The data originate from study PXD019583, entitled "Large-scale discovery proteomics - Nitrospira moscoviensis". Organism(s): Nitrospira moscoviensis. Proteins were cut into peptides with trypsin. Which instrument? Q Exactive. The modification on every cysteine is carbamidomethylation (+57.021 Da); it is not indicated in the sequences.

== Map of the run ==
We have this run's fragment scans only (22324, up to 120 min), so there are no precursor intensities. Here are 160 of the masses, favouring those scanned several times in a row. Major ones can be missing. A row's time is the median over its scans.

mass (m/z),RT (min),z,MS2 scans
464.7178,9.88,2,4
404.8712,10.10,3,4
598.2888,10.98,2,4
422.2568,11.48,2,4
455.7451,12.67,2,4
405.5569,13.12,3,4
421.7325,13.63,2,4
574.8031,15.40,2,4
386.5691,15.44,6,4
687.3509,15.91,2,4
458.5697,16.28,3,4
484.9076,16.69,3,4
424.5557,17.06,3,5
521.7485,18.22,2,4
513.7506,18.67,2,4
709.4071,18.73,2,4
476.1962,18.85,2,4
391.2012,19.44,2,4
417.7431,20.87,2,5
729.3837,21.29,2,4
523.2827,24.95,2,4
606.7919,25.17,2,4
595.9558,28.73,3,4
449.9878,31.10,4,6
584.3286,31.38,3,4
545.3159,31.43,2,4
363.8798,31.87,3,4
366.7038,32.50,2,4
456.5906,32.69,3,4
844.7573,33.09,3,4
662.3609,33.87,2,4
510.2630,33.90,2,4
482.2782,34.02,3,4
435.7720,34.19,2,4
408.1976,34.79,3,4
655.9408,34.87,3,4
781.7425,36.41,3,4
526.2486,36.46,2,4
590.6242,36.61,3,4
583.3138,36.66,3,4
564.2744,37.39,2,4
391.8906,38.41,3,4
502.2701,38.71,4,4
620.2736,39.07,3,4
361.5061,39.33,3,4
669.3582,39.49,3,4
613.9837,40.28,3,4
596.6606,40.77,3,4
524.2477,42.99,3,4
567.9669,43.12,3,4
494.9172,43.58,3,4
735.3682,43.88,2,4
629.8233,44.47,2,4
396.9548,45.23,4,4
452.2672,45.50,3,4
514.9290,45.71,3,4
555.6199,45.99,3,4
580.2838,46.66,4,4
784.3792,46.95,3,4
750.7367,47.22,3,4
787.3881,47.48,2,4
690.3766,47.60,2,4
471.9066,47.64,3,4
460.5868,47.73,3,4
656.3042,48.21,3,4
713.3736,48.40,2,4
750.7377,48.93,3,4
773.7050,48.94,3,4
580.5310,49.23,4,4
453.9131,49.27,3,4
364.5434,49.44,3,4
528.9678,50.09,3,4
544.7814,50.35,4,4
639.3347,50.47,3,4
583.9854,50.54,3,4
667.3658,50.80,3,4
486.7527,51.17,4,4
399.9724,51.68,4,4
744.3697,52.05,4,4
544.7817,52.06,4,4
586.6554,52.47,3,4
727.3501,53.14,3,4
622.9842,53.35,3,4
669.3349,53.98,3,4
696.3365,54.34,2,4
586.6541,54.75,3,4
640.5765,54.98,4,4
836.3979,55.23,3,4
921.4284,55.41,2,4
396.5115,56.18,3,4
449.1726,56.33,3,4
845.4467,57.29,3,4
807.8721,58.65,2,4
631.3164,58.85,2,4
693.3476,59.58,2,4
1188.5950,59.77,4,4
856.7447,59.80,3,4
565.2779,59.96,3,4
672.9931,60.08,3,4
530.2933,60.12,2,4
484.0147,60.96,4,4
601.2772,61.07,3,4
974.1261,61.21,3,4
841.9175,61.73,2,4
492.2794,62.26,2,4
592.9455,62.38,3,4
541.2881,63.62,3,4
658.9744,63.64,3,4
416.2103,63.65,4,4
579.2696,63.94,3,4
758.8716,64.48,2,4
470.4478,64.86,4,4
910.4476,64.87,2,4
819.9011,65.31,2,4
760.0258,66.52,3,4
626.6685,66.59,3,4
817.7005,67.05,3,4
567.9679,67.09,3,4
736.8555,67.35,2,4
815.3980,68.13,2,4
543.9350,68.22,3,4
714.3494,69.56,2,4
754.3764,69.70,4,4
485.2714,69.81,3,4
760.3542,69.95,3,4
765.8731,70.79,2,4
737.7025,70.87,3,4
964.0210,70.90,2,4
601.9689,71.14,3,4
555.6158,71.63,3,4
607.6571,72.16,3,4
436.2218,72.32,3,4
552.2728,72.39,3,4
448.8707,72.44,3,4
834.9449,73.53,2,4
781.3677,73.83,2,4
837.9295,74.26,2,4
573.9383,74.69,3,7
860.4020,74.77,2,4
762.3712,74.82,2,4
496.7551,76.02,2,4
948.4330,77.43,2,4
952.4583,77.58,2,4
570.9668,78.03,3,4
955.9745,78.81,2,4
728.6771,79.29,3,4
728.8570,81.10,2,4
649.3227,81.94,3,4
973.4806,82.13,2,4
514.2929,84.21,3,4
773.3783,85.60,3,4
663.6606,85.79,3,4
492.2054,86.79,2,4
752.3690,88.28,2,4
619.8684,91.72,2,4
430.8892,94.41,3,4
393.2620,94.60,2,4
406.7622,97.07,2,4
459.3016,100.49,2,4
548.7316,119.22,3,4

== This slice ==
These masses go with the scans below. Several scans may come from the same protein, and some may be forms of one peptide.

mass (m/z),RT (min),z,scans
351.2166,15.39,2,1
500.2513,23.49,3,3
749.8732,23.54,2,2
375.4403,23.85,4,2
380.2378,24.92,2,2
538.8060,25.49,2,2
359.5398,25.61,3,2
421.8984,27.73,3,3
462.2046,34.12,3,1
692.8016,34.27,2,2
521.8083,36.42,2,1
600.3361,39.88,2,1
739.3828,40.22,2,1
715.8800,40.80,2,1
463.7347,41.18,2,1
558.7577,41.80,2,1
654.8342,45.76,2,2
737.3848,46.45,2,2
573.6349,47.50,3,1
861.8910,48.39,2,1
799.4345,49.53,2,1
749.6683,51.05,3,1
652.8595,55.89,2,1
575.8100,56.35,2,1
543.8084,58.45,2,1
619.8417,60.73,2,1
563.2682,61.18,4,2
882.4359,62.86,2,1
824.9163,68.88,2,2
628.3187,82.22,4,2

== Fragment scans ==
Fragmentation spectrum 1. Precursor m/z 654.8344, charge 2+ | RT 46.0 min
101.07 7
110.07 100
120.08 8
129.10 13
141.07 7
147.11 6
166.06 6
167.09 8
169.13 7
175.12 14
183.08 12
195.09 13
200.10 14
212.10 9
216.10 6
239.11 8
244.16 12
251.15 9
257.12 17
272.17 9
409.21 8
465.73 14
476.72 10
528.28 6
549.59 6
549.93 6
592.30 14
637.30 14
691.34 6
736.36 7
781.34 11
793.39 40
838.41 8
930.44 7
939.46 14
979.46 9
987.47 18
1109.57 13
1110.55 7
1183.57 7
Labelled peaks: 175.12: y1 | 272.17: y2 | 528.28: y4 | 691.34: y5 | 838.41: y6 | 939.46: y7 | 1109.57: y9 | 200.10: b2 | 257.12: b3 | 183.08: b2-NH3 | 239.11: b3-H2O | 101.07: imm. Q | 120.08: imm. F
Peptide call: AQGLTFYQQPR (99%)

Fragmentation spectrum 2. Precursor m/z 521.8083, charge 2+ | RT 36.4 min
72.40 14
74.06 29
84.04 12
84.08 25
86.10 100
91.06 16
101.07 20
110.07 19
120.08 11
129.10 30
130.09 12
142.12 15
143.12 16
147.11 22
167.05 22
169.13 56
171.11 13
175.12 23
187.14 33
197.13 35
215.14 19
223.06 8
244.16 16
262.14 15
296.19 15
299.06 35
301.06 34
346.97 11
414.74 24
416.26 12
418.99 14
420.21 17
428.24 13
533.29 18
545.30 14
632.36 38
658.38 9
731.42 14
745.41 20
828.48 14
Labelled peaks: 147.11: y1 | 262.14: y2 | 420.21: y4 | 533.29: y5 | 632.36: y6 | 731.42: y7 | 828.48: y8 | 414.74: y8++ | 215.14: b2 | 129.10: y1-H2O | 130.09: y1-NH3 | 197.13: b2-H2O | 187.14: a2 | 296.19: int. PVV | 74.06: imm. T | 84.08: imm. K-NH3 | 86.10: imm. L/I
Peptide call: ITPVVLSADK (99%)

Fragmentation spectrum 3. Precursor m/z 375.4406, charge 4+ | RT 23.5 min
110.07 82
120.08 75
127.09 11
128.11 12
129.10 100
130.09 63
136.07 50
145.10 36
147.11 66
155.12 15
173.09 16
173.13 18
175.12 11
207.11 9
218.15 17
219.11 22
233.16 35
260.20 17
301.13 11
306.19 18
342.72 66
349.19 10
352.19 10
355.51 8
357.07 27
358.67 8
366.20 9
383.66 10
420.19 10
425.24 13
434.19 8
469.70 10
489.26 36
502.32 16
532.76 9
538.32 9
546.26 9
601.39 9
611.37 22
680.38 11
Labelled peaks: 147.11: y1 | 218.15: y2 | 349.19: y3 | 532.76: y10++ | 355.51: y10+++ | 129.10: y1-H2O | 130.09: y1-NH3 | 173.13: a2 | 110.07: imm. H | 136.07: imm. Y
Peptide call: VTAYHEAGHALMAK (90%)

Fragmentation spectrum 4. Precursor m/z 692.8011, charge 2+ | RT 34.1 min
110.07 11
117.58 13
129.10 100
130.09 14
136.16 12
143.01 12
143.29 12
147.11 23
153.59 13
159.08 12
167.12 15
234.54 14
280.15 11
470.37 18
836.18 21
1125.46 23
Labelled peaks: 147.11: y1 | 1125.46: y9 | 129.10: y1-H2O | 130.09: y1-NH3
Peptide call: KMVCEWGMSEK (60%)

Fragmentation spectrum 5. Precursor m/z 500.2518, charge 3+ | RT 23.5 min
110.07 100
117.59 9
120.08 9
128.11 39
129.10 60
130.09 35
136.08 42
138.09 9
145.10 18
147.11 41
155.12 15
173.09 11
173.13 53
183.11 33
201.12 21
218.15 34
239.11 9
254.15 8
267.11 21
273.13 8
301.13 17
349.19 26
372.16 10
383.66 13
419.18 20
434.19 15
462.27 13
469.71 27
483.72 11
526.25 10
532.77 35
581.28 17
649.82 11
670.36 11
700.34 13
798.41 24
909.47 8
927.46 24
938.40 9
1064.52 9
Same neutral mass as scan 3, in a different charge state and at about the same time. Recurring here: that scan's y1, y2, y3 and y10++.
Labelled peaks: 147.11: y1 | 218.15: y2 | 349.19: y3 | 462.27: y4 | 670.36: y6 | 798.41: y8 | 927.46: y9 | 1064.52: y10 | 532.77: y10++ | 649.82: y12++ | 700.34: y13++ | 201.12: b2 | 483.72: b9++ | 129.10: y1-H2O | 130.09: y1-NH3 | 909.47: y9-H2O | 183.11: b2-H2O | 254.15: b3-H2O | 173.13: a2 | 145.10: int. TA-CO | 173.09: int. TA | 239.11: int. HE-CO | 267.11: int. HE | 273.13: int. YH-CO | 301.13: int. YH | 372.16: int. AYH | 110.07: imm. H | 136.08: imm. Y
Peptide call: VTAYHEAGHALMAK (99%)

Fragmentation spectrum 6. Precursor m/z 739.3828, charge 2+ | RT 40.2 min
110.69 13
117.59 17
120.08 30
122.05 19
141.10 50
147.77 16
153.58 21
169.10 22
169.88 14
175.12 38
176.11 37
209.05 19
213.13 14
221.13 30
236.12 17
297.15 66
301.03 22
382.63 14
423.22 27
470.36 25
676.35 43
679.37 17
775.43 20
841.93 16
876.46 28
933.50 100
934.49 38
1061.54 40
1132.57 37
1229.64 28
Labelled peaks: 175.12: y1 | 676.35: y6 | 775.43: y7 | 876.46: y8 | 933.50: y9 | 1061.54: y10 | 1132.57: y11 | 1229.64: y12 | 221.13: a2 | 297.15: int. PAQ | 120.08: imm. F
Peptide call: FTPAQGTVTVTAER (90%)

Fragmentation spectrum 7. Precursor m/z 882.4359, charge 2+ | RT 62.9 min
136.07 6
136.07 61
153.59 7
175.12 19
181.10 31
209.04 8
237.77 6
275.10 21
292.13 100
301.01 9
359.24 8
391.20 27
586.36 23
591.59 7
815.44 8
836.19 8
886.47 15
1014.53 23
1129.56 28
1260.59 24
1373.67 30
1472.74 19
Labelled peaks: 175.12: y1 | 359.24: y3 | 586.36: y5 | 815.44: y7 | 886.47: y8 | 1014.53: y9 | 1129.56: y10 | 1260.59: y11 | 1373.67: y12 | 1472.74: y13 | 292.13: b2 | 391.20: b3 | 275.10: b2-NH3 | 136.07: imm. Y
Peptide call: YQVLMDQANDQVALR (99%)

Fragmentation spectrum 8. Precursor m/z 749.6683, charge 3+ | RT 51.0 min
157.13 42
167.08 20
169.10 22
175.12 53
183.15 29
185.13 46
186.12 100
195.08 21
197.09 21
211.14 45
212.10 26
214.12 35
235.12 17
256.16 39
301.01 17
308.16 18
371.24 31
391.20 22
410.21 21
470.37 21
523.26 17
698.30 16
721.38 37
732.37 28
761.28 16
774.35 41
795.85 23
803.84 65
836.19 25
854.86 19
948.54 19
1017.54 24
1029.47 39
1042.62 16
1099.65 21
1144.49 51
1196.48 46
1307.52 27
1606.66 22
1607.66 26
Labelled peaks: 175.12: y1 | 774.35: y6 | 1196.48: y9 | 698.30: y11++ | 1606.66: y13 | 803.84: y13++ | 214.12: b2 | 1307.52: y10-NH3 | 197.09: b2-NH3 | 186.12: a2 | 1607.66: y13 isotope
Peptide call: NVDPLTPNAQFCDHGNQYR selected as M+1 (90%)

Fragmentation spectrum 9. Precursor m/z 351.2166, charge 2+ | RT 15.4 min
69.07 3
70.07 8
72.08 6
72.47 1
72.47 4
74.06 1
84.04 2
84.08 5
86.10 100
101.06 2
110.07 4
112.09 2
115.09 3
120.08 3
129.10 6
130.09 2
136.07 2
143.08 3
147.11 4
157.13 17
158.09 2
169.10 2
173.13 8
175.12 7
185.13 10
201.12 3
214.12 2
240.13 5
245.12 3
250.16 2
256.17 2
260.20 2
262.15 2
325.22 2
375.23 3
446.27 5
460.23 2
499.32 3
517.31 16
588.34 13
Labelled peaks: 175.12: y1 | 262.15: y2 | 375.23: y3 | 446.27: y4 | 517.31: y5 | 588.34: y6 | 185.13: b2 | 256.17: b3 | 158.09: y1-NH3 | 245.12: y2-NH3 | 157.13: a2 | 115.09: int. AA-CO | 143.08: int. AA | 173.13: int. LS-CO | 201.12: int. LS | 214.12: int. AAA | 86.10: imm. L/I | 112.09: imm. R-NH3
Peptide call: IAAALSR (99%)

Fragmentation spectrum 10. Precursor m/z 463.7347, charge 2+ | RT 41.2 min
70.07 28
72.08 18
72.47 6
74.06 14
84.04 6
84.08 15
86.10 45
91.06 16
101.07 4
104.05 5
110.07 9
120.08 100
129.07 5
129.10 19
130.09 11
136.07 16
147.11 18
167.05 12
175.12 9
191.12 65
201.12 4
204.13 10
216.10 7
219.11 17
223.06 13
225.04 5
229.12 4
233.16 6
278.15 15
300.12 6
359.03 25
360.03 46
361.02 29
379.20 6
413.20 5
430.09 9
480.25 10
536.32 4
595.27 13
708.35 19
Labelled peaks: 147.11: y1 | 278.15: y2 | 379.20: y3 | 480.25: y4 | 595.27: y5 | 708.35: y6 | 219.11: b2 | 129.10: y1-H2O | 130.09: y1-NH3 | 191.12: a2 | 201.12: int. LD-CO | 229.12: int. LD | 74.06: imm. T | 84.08: imm. K-NH3 | 86.10: imm. L/I | 104.05: imm. M | 120.08: imm. F
Peptide call: AFLDTTMK (99%)

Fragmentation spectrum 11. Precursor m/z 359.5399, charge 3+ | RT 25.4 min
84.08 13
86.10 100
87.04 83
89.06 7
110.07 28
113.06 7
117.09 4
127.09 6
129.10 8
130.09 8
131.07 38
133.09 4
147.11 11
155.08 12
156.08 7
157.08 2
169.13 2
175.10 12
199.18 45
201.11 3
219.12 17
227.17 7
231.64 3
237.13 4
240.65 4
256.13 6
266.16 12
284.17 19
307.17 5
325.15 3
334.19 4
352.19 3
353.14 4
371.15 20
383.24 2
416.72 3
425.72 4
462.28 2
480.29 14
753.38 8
Labelled peaks: 147.11: y1 | 284.17: y2 | 383.24: y3 | 480.29: y4 | 240.65: y4++ | 753.38: y7 | 425.72: y8++ | 227.17: b2 | 129.10: y1-H2O | 130.09: y1-NH3 | 266.16: y2-H2O | 462.28: y4-H2O | 416.72: y8-H2O++ | 199.18: a2 | 127.09: int. PG-CO | 155.08: int. PG | 237.13: int. VH | 256.13: int. PGT | 334.19: int. PVH | 371.15: int. PGTD | 84.08: imm. K-NH3 | 86.10: imm. L/I | 110.07: imm. H
Peptide call: LLPGTDPVHK (99%)

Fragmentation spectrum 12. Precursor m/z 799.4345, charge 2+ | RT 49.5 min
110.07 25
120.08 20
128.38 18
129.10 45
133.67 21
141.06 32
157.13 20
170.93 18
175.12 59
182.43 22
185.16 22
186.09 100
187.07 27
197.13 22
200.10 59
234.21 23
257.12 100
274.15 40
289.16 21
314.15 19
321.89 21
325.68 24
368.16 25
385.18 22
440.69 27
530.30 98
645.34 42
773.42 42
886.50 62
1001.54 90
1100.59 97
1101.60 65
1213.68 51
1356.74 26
Labelled peaks: 175.12: y1 | 289.16: y2 | 530.30: y4 | 645.34: y5 | 773.42: y6 | 886.50: y7 | 1001.54: y8 | 1100.59: y9 | 1213.68: y10 | 186.09: b2 | 257.12: b3 | 385.18: b4 | 368.16: b4-NH3 | 200.10: int. AQ | 314.15: int. NAQ
Peptide call: ANAQLVDIKDQLNR (99%)

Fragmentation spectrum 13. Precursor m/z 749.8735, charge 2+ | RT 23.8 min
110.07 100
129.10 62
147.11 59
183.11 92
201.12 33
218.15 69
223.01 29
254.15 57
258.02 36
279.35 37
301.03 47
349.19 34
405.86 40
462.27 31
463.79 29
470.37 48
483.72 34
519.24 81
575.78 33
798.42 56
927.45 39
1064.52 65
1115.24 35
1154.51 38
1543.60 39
Same neutral mass as scan 3, at another charge and at about the same time. The peaks in common include that scan's y1, y2 and y3.
Labelled peaks: 147.11: y1 | 218.15: y2 | 349.19: y3 | 462.27: y4 | 798.42: y8 | 927.45: y9 | 1064.52: y10 | 201.12: b2 | 483.72: b9++ | 519.24: b10++ | 575.78: b11++ | 129.10: y1-H2O | 183.11: b2-H2O | 254.15: b3-H2O | 110.07: imm. H
Peptide call: VTAYHEAGHALMAK (99%)

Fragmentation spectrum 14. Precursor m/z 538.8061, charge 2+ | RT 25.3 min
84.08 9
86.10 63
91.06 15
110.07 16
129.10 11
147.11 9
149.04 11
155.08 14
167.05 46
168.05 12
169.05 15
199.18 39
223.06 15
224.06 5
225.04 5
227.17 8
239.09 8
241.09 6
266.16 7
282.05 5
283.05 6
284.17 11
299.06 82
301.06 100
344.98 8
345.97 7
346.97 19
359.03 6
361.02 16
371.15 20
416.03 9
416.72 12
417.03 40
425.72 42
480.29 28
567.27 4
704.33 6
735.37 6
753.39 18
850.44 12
The same neutral mass as scan 11, at another charge and at about the same time. Shared peaks include scan 11's b2, y1, y2, y4, y7 and y8++.
Labelled peaks: 147.11: y1 | 284.17: y2 | 480.29: y4 | 753.39: y7 | 850.44: y8 | 425.72: y8++ | 227.17: b2 | 129.10: y1-H2O | 266.16: y2-H2O | 416.72: y8-H2O++ | 199.18: a2 | 371.15: int. PGTD | 567.27: int. PGTDPV | 84.08: imm. K-NH3 | 86.10: imm. L/I | 110.07: imm. H
Peptide call: LLPGTDPVHK (99%)

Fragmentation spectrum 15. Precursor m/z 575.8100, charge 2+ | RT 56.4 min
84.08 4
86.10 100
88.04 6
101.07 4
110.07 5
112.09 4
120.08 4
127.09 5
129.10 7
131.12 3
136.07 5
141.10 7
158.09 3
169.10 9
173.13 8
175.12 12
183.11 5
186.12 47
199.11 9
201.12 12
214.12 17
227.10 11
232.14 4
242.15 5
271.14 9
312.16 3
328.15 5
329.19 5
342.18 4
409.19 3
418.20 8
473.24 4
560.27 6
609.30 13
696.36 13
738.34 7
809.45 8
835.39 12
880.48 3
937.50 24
Labelled peaks: 175.12: y1 | 696.36: y6 | 809.45: y7 | 880.48: y8 | 937.50: y9 | 214.12: b2 | 271.14: b3 | 342.18: b4 | 158.09: y1-NH3 | 186.12: a2 | 173.13: int. IS-CO | 183.11: int. IS-H2O | 201.12: int. IS | 242.15: int. GAI | 86.10: imm. L/I | 112.09: imm. R-NH3 | 136.07: imm. Y
Peptide call: NVGAISAYLSR (99%)

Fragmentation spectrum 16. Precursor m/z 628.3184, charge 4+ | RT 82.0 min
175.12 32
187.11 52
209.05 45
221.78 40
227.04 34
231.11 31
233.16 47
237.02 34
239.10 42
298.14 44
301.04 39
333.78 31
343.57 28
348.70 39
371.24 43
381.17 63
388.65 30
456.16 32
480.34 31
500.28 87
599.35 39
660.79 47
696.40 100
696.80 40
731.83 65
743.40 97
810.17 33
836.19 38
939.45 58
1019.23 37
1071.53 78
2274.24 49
Labelled peaks: none made
Peptide call: not identified

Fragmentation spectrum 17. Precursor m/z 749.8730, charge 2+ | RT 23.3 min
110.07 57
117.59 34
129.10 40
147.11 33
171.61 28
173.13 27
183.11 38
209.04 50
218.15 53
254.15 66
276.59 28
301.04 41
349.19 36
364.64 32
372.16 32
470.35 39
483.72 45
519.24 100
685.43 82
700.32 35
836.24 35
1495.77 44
The same precursor as scan 13 and at about the same time. Recurring here: scan 13's b9++, b10++, y1, y2 and y3.
Labelled peaks: 147.11: y1 | 218.15: y2 | 349.19: y3 | 483.72: b9++ | 519.24: b10++ | 129.10: y1-H2O | 183.11: b2-H2O | 254.15: b3-H2O | 173.13: a2 | 372.16: int. AYH | 110.07: imm. H
Peptide call: VTAYHEAGHALMAK (90%)

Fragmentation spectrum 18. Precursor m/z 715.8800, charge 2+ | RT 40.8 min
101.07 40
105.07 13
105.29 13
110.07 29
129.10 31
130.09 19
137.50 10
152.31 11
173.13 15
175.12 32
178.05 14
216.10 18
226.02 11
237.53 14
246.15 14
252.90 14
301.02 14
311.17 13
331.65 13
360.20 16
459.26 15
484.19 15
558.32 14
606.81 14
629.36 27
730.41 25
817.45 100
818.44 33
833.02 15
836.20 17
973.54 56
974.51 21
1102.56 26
Labelled peaks: 175.12: y1 | 246.15: y2 | 360.20: y3 | 459.26: y4 | 558.32: y5 | 629.36: y6 | 730.41: y7 | 817.45: y8 | 973.54: y10 | 1102.56: y11 | 606.81: y12-H2O++ | 311.17: b3-H2O | 173.13: a2 | 216.10: int. SQ | 101.07: imm. Q
Peptide call: LSQEGVSTAVVNAR (99%)

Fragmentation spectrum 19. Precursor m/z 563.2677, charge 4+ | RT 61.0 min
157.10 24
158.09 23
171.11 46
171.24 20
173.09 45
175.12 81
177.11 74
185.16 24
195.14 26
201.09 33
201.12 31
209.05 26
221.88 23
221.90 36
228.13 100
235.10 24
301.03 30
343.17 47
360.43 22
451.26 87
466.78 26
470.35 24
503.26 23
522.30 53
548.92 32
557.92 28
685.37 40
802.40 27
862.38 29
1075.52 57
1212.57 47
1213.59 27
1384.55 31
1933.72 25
Labelled peaks: 175.12: y1 | 451.26: y3 | 522.30: y4 | 685.37: y5 | 1075.52: y9 | 1212.57: y10 | 862.38: y15++ | 228.13: b3 | 158.09: y1-NH3 | 171.11: int. GL | 173.09: int. AE-CO | 201.09: int. AE | 235.10: int. YA
Peptide call: GGLVAEDGTTHHGAFDYAYLR (90%)

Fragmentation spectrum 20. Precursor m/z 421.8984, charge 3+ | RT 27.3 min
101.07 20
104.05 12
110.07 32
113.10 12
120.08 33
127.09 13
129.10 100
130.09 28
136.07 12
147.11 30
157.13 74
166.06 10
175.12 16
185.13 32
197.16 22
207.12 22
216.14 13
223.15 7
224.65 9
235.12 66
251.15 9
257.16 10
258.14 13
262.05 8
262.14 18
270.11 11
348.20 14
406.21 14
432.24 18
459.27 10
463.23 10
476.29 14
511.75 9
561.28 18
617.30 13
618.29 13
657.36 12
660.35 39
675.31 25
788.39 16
Labelled peaks: 147.11: y1 | 406.21: y3 | 618.29: y5 | 675.31: y6 | 788.39: y7 | 463.23: y8++ | 511.75: y9++ | 476.29: b4 | 129.10: y1-H2O | 130.09: y1-NH3 | 257.16: y2-H2O | 258.14: y2-NH3 | 459.27: b4-NH3 | 270.11: int. GPD | 348.20: int. IPH | 617.30: int. PHIGPD | 101.07: imm. Q | 104.05: imm. M | 110.07: imm. H
Peptide call: KIPHIGPDMQK (99%)

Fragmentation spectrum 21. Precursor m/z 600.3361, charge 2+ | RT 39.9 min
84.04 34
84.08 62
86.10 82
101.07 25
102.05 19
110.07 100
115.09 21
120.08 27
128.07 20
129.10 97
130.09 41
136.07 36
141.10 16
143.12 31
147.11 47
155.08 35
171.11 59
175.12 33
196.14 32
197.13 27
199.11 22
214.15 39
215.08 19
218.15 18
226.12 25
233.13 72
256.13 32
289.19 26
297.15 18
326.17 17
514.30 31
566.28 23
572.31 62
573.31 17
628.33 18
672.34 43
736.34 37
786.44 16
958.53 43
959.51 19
Labelled peaks: 175.12: y1 | 572.31: y6 | 786.44: y8 | 958.53: y10 | 326.17: b3-NH3 | 101.07: a1 | 214.15: a2 | 84.04: imm. Q-NH3 | 86.10: imm. L/I
Peptide call: QITATLPTAAGR (90%)

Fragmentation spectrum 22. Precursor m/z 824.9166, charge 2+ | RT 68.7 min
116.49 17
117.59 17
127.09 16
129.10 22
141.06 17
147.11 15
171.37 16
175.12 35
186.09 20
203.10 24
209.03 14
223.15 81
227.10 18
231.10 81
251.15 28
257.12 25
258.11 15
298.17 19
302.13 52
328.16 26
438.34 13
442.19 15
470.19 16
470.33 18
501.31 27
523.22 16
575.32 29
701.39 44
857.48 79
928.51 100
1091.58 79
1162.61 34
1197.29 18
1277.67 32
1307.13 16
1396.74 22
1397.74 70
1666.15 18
Labelled peaks: 175.12: y1 | 501.31: y5 | 701.39: y7 | 857.48: y9 | 928.51: y10 | 1091.58: y11 | 1162.61: y12 | 231.10: b2 | 302.13: b3 | 470.19: b5-NH3 | 203.10: a2 | 186.09: int. AN | 257.12: int. AAN | 328.16: int. AANA
Peptide call: TEAANAYAGVAEAALAR (99%)

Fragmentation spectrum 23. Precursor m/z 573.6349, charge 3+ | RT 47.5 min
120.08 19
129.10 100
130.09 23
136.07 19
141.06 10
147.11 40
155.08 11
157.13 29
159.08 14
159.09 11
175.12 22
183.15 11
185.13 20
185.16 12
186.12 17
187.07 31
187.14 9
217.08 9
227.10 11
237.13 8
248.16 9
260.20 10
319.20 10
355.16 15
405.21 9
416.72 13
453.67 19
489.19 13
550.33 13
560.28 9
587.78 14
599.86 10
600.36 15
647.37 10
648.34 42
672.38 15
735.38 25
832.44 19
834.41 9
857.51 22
Labelled peaks: 147.11: y1 | 260.20: y2 | 735.38: y7 | 832.44: y8 | 416.72: y8++ | 129.10: y1-H2O | 130.09: y1-NH3 | 237.13: y4-NH3++
Peptide call: KMELALSNPSSAETIK (90%)

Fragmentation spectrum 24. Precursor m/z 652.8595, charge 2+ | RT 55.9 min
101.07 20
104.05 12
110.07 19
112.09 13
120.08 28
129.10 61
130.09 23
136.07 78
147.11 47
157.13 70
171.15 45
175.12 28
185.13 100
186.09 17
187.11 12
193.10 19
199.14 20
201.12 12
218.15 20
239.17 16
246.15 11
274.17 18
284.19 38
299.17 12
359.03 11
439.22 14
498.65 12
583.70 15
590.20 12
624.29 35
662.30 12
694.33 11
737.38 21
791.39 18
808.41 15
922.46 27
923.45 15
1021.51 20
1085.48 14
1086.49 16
Labelled peaks: 147.11: y1 | 439.22: y3 | 624.29: y5 | 737.38: y6 | 808.41: y7 | 922.46: y8 | 185.13: b2 | 284.19: b3 | 129.10: y1-H2O | 130.09: y1-NH3 | 791.39: y7-NH3 | 157.13: a2 | 171.15: int. VV-CO | 186.09: int. NA | 199.14: int. VV | 299.17: int. NAL | 101.07: imm. Q | 136.07: imm. Y
Peptide call: ALVVNALGQYEK (99%)

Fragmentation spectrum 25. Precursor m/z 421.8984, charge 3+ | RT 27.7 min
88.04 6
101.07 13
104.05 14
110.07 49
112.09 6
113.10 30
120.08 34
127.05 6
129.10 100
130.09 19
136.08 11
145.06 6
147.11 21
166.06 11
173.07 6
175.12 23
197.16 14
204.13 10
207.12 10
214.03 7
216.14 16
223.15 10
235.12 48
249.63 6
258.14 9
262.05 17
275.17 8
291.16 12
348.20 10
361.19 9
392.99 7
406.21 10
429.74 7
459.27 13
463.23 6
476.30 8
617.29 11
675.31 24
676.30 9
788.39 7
Same precursor as scan 20 and at about the same time. Shared peaks include scan 20's b4, y1, y3, y6, y7 and y8++.
Labelled peaks: 147.11: y1 | 275.17: y2 | 406.21: y3 | 675.31: y6 | 788.39: y7 | 463.23: y8++ | 476.30: b4 | 429.74: b8++ | 129.10: y1-H2O | 130.09: y1-NH3 | 258.14: y2-NH3 | 459.27: b4-NH3 | 348.20: int. IPH | 88.04: imm. D | 101.07: imm. Q | 104.05: imm. M | 110.07: imm. H
Peptide call: KIPHIGPDMQK (99%)

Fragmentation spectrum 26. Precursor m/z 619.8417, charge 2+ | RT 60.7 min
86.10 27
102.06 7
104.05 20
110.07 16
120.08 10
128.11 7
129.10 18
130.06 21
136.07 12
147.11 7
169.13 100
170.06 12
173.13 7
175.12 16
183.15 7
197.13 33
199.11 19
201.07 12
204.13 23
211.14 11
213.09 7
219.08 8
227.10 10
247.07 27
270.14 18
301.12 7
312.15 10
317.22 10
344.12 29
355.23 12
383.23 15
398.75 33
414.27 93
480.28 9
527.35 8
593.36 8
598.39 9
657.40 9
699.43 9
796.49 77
Labelled peaks: 147.11: y1 | 204.13: y2 | 317.22: y3 | 414.27: y4 | 527.35: y5 | 598.39: y6 | 699.43: y7 | 796.49: y8 | 398.75: y8++ | 247.07: b2 | 344.12: b3 | 129.10: y1-H2O | 219.08: a2 | 169.13: int. PV-CO | 183.15: int. LP-CO | 197.13: int. PV | 199.11: int. PT | 211.14: int. LP | 213.09: int. DP | 270.14: int. PTA | 312.15: int. DPV | 383.23: int. PTAL | 480.28: int. PTALP | 593.36: int. PTALPI | 86.10: imm. L/I | 104.05: imm. M
Peptide call: MDPVPTALPIGK (99%)

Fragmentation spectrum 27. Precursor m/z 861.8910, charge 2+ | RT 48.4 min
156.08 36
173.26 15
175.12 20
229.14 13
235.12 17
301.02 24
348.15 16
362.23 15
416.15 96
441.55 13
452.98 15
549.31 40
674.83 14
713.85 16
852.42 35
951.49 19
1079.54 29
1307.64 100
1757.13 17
Labelled peaks: 175.12: y1 | 549.31: y4 | 852.42: y7 | 951.49: y8 | 1079.54: y9 | 1307.64: y11 | 416.15: b3 | 713.85: y12-H2O++ | 235.12: int. HP
Peptide call: YDHPMQVTSDQVFR (90%)

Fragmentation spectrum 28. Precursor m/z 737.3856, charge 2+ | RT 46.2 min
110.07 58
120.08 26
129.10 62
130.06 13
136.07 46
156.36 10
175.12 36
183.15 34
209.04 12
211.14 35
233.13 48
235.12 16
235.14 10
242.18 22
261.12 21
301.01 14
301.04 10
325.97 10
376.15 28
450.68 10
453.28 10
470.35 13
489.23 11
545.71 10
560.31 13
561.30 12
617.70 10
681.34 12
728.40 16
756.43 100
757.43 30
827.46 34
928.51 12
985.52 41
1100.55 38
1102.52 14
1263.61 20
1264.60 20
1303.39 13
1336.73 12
Labelled peaks: 175.12: y1 | 560.31: y5 | 756.43: y7 | 827.46: y8 | 928.51: y9 | 985.52: y10 | 1263.61: y12 | 211.14: b2 | 489.23: b4 | 183.15: a2 | 376.15: int. PYD | 136.07: imm. Y | 1264.60: y12 isotope
Peptide call: LPYDGTAPVGTQVR (99%)

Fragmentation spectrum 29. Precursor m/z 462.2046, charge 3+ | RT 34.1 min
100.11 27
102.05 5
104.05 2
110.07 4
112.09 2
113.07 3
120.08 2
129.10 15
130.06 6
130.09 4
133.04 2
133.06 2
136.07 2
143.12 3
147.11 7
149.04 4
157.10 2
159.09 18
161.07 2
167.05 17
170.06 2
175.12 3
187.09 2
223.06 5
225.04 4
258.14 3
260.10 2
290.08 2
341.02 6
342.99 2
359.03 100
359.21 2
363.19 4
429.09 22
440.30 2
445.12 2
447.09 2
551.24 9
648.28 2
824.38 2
Labelled peaks: 147.11: y1 | 363.19: y3 | 551.24: y5 | 359.21: b3 | 648.28: b5 | 129.10: y1-H2O | 130.09: y1-NH3 | 258.14: y2-H2O | 130.06: y2-NH3++ | 102.05: imm. E | 104.05: imm. M | 133.04: imm. C(cam) | 159.09: imm. W
Peptide call: KMVCEWGMSEK (99%)

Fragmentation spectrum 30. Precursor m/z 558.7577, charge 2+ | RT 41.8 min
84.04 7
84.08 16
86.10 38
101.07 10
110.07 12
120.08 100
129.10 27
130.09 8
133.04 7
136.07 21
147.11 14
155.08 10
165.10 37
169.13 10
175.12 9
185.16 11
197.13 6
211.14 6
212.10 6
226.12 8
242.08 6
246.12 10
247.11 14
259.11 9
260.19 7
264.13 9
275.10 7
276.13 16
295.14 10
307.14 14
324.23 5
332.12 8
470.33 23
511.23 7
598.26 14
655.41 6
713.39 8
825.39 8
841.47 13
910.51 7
Labelled peaks: 147.11: y1 | 307.14: y2 | 511.23: y4 | 598.26: y5 | 825.39: y8 | 129.10: y1-H2O | 130.09: y1-NH3 | 275.10: b2-NH3 | 332.12: b3-NH3 | 101.07: a1 | 264.13: a2 | 84.04: imm. Q-NH3 | 84.08: imm. K-NH3 | 86.10: imm. L/I | 120.08: imm. F | 133.04: imm. C(cam) | 136.07: imm. Y
Peptide call: QYGGLSGFCK (99%)

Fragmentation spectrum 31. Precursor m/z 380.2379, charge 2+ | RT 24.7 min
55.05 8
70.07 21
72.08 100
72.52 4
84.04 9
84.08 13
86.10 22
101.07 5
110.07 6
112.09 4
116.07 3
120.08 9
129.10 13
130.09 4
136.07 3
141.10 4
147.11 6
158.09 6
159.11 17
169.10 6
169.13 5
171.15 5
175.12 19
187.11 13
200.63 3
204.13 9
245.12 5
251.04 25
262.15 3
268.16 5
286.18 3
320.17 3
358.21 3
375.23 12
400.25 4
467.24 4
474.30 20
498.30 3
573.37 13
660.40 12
Labelled peaks: 175.12: y1 | 262.15: y2 | 375.23: y3 | 474.30: y4 | 573.37: y5 | 660.40: y6 | 187.11: b2 | 286.18: b3 | 158.09: y1-NH3 | 245.12: y2-NH3 | 358.21: y3-NH3 | 169.10: b2-H2O | 268.16: b3-H2O | 159.11: a2 | 72.08: imm. V | 86.10: imm. L/I | 112.09: imm. R-NH3
Peptide call: VSVVLSR (99%)

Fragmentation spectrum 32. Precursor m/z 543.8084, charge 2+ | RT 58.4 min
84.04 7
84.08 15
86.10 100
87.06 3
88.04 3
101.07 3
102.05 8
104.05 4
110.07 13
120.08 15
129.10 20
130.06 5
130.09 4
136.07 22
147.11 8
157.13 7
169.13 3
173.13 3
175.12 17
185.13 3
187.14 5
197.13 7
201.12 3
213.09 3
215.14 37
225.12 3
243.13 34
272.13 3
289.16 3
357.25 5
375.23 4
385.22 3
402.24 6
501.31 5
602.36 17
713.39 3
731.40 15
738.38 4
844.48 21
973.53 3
Labelled peaks: 175.12: y1 | 289.16: y2 | 402.24: y3 | 501.31: y4 | 602.36: y5 | 731.40: y6 | 844.48: y7 | 973.53: y8 | 243.13: b2 | 272.13: y2-NH3 | 385.22: y3-NH3 | 713.39: y6-H2O | 225.12: b2-H2O | 215.14: a2 | 173.13: int. TV-CO | 201.12: int. TV | 84.04: imm. E-H2O | 86.10: imm. L/I | 87.06: imm. N | 102.05: imm. E
Peptide call: LELETVLNR (99%)

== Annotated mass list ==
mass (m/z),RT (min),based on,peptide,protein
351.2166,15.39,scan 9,IAAALSR,Lipoprotein (A0A0K2GEQ2)
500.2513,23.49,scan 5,VTAYHEAGHALMAK,ftsH
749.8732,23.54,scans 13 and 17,VTAYHEAGHALMAK,ftsH
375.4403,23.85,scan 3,VTAYHEAGHALMAK,ftsH
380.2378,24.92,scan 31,VSVVLSR,Lipoprotein (A0A0K2GEQ2)
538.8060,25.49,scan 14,LLPGTDPVHK,ftsH
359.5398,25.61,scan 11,LLPGTDPVHK,ftsH
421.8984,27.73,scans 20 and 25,KIPHIGPDMQK,dxs
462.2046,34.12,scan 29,KMVCEWGMSEK,ftsH
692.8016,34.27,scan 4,KMVCEWGMSEK (uncertain),"ftsH, if the peptide is right"
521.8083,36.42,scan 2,ITPVVLSADK,histidine kinase (A0A0K2GEB0)
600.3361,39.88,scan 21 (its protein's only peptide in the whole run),QITATLPTAAGR,rlp (rests on one peptide)
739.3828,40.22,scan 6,FTPAQGTVTVTAER,histidine kinase (A0A0K2GEB0)
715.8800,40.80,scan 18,LSQEGVSTAVVNAR,dxs
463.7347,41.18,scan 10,AFLDTTMK,msbA
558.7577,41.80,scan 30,QYGGLSGFCK,dxs
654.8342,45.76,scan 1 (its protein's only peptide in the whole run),AQGLTFYQQPR,Putative Glyoxalase (A0A0K2GJ78) (rests on one peptide)
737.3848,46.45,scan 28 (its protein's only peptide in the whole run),LPYDGTAPVGTQVR,"Putative 2,5-diketo-D-gluconic acid reductase (A0A0K2GC65) (rests on one peptide)"
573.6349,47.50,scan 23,KMELALSNPSSAETIK,Protein argonaute (A0A0K2GGQ5)
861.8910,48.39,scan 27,YDHPMQVTSDQVFR,Lipoprotein (A0A0K2GEQ2)
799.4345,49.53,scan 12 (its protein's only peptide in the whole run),ANAQLVDIKDQLNR,histidine kinase (A0A0K2G9Q6) (rests on one peptide)
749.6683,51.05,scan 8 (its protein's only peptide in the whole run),NVDPLTPNAQFCDHGNQYR selected as M+1,msrA (rests on one peptide)
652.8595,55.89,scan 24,ALVVNALGQYEK,Protein argonaute (A0A0K2GGQ5)
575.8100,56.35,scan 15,NVGAISAYLSR,dxs
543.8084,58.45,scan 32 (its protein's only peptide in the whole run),LELETVLNR,Uncharacterized protein (A0A0K2GH43) (rests on one peptide)
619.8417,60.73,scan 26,MDPVPTALPIGK,dxs
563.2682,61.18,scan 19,GGLVAEDGTTHHGAFDYAYLR,dxs
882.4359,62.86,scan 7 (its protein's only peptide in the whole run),YQVLMDQANDQVALR,"Putative Permease, YjgP/YjgQ family (A0A0K2GBN2) (rests on one peptide)"
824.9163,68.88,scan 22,TEAANAYAGVAEAALAR,Putative Small-conductance mechanosensitive channel MscS (A0A0K2GEC1)
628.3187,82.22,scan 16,unlabelled,-

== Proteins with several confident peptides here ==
- Scans 2 and 6: 2 peptides of histidine kinase (NITMOv2_2894, A0A0K2GEB0). These scans cover residues 157-166 and 670-683 of its 780 residues.
- Scans 3, 5, 11, 13, 14, 17 and 29: 3 peptides of ATP-dependent zinc metalloprotease FtsH (ftsH, A0A0K2GB75). These scans cover residues 412-435 and 502-512 of its 603 residues. Scan 4 may belong here too.
- Scans 9, 27 and 31: 3 peptides of Lipoprotein (NITMOv2_3025, A0A0K2GEQ2). These scans cover residues 52-65, 104-110 and 117-123 of its 317 residues.
- Scans 15, 18, 19, 20, 25, 26 and 30: 6 peptides of 1-deoxy-D-xylulose-5-phosphate synthase (dxs, A0A0K2G973). These scans cover residues 93-102, 181-191, 211-221, 417-437, 481-492 and 521-534 of its 648 residues.
- Scans 23 and 24: 2 peptides of Protein argonaute (NITMOv2_3729, A0A0K2GGQ5). These scans cover residues 105-120 and 310-321 of its 480 residues.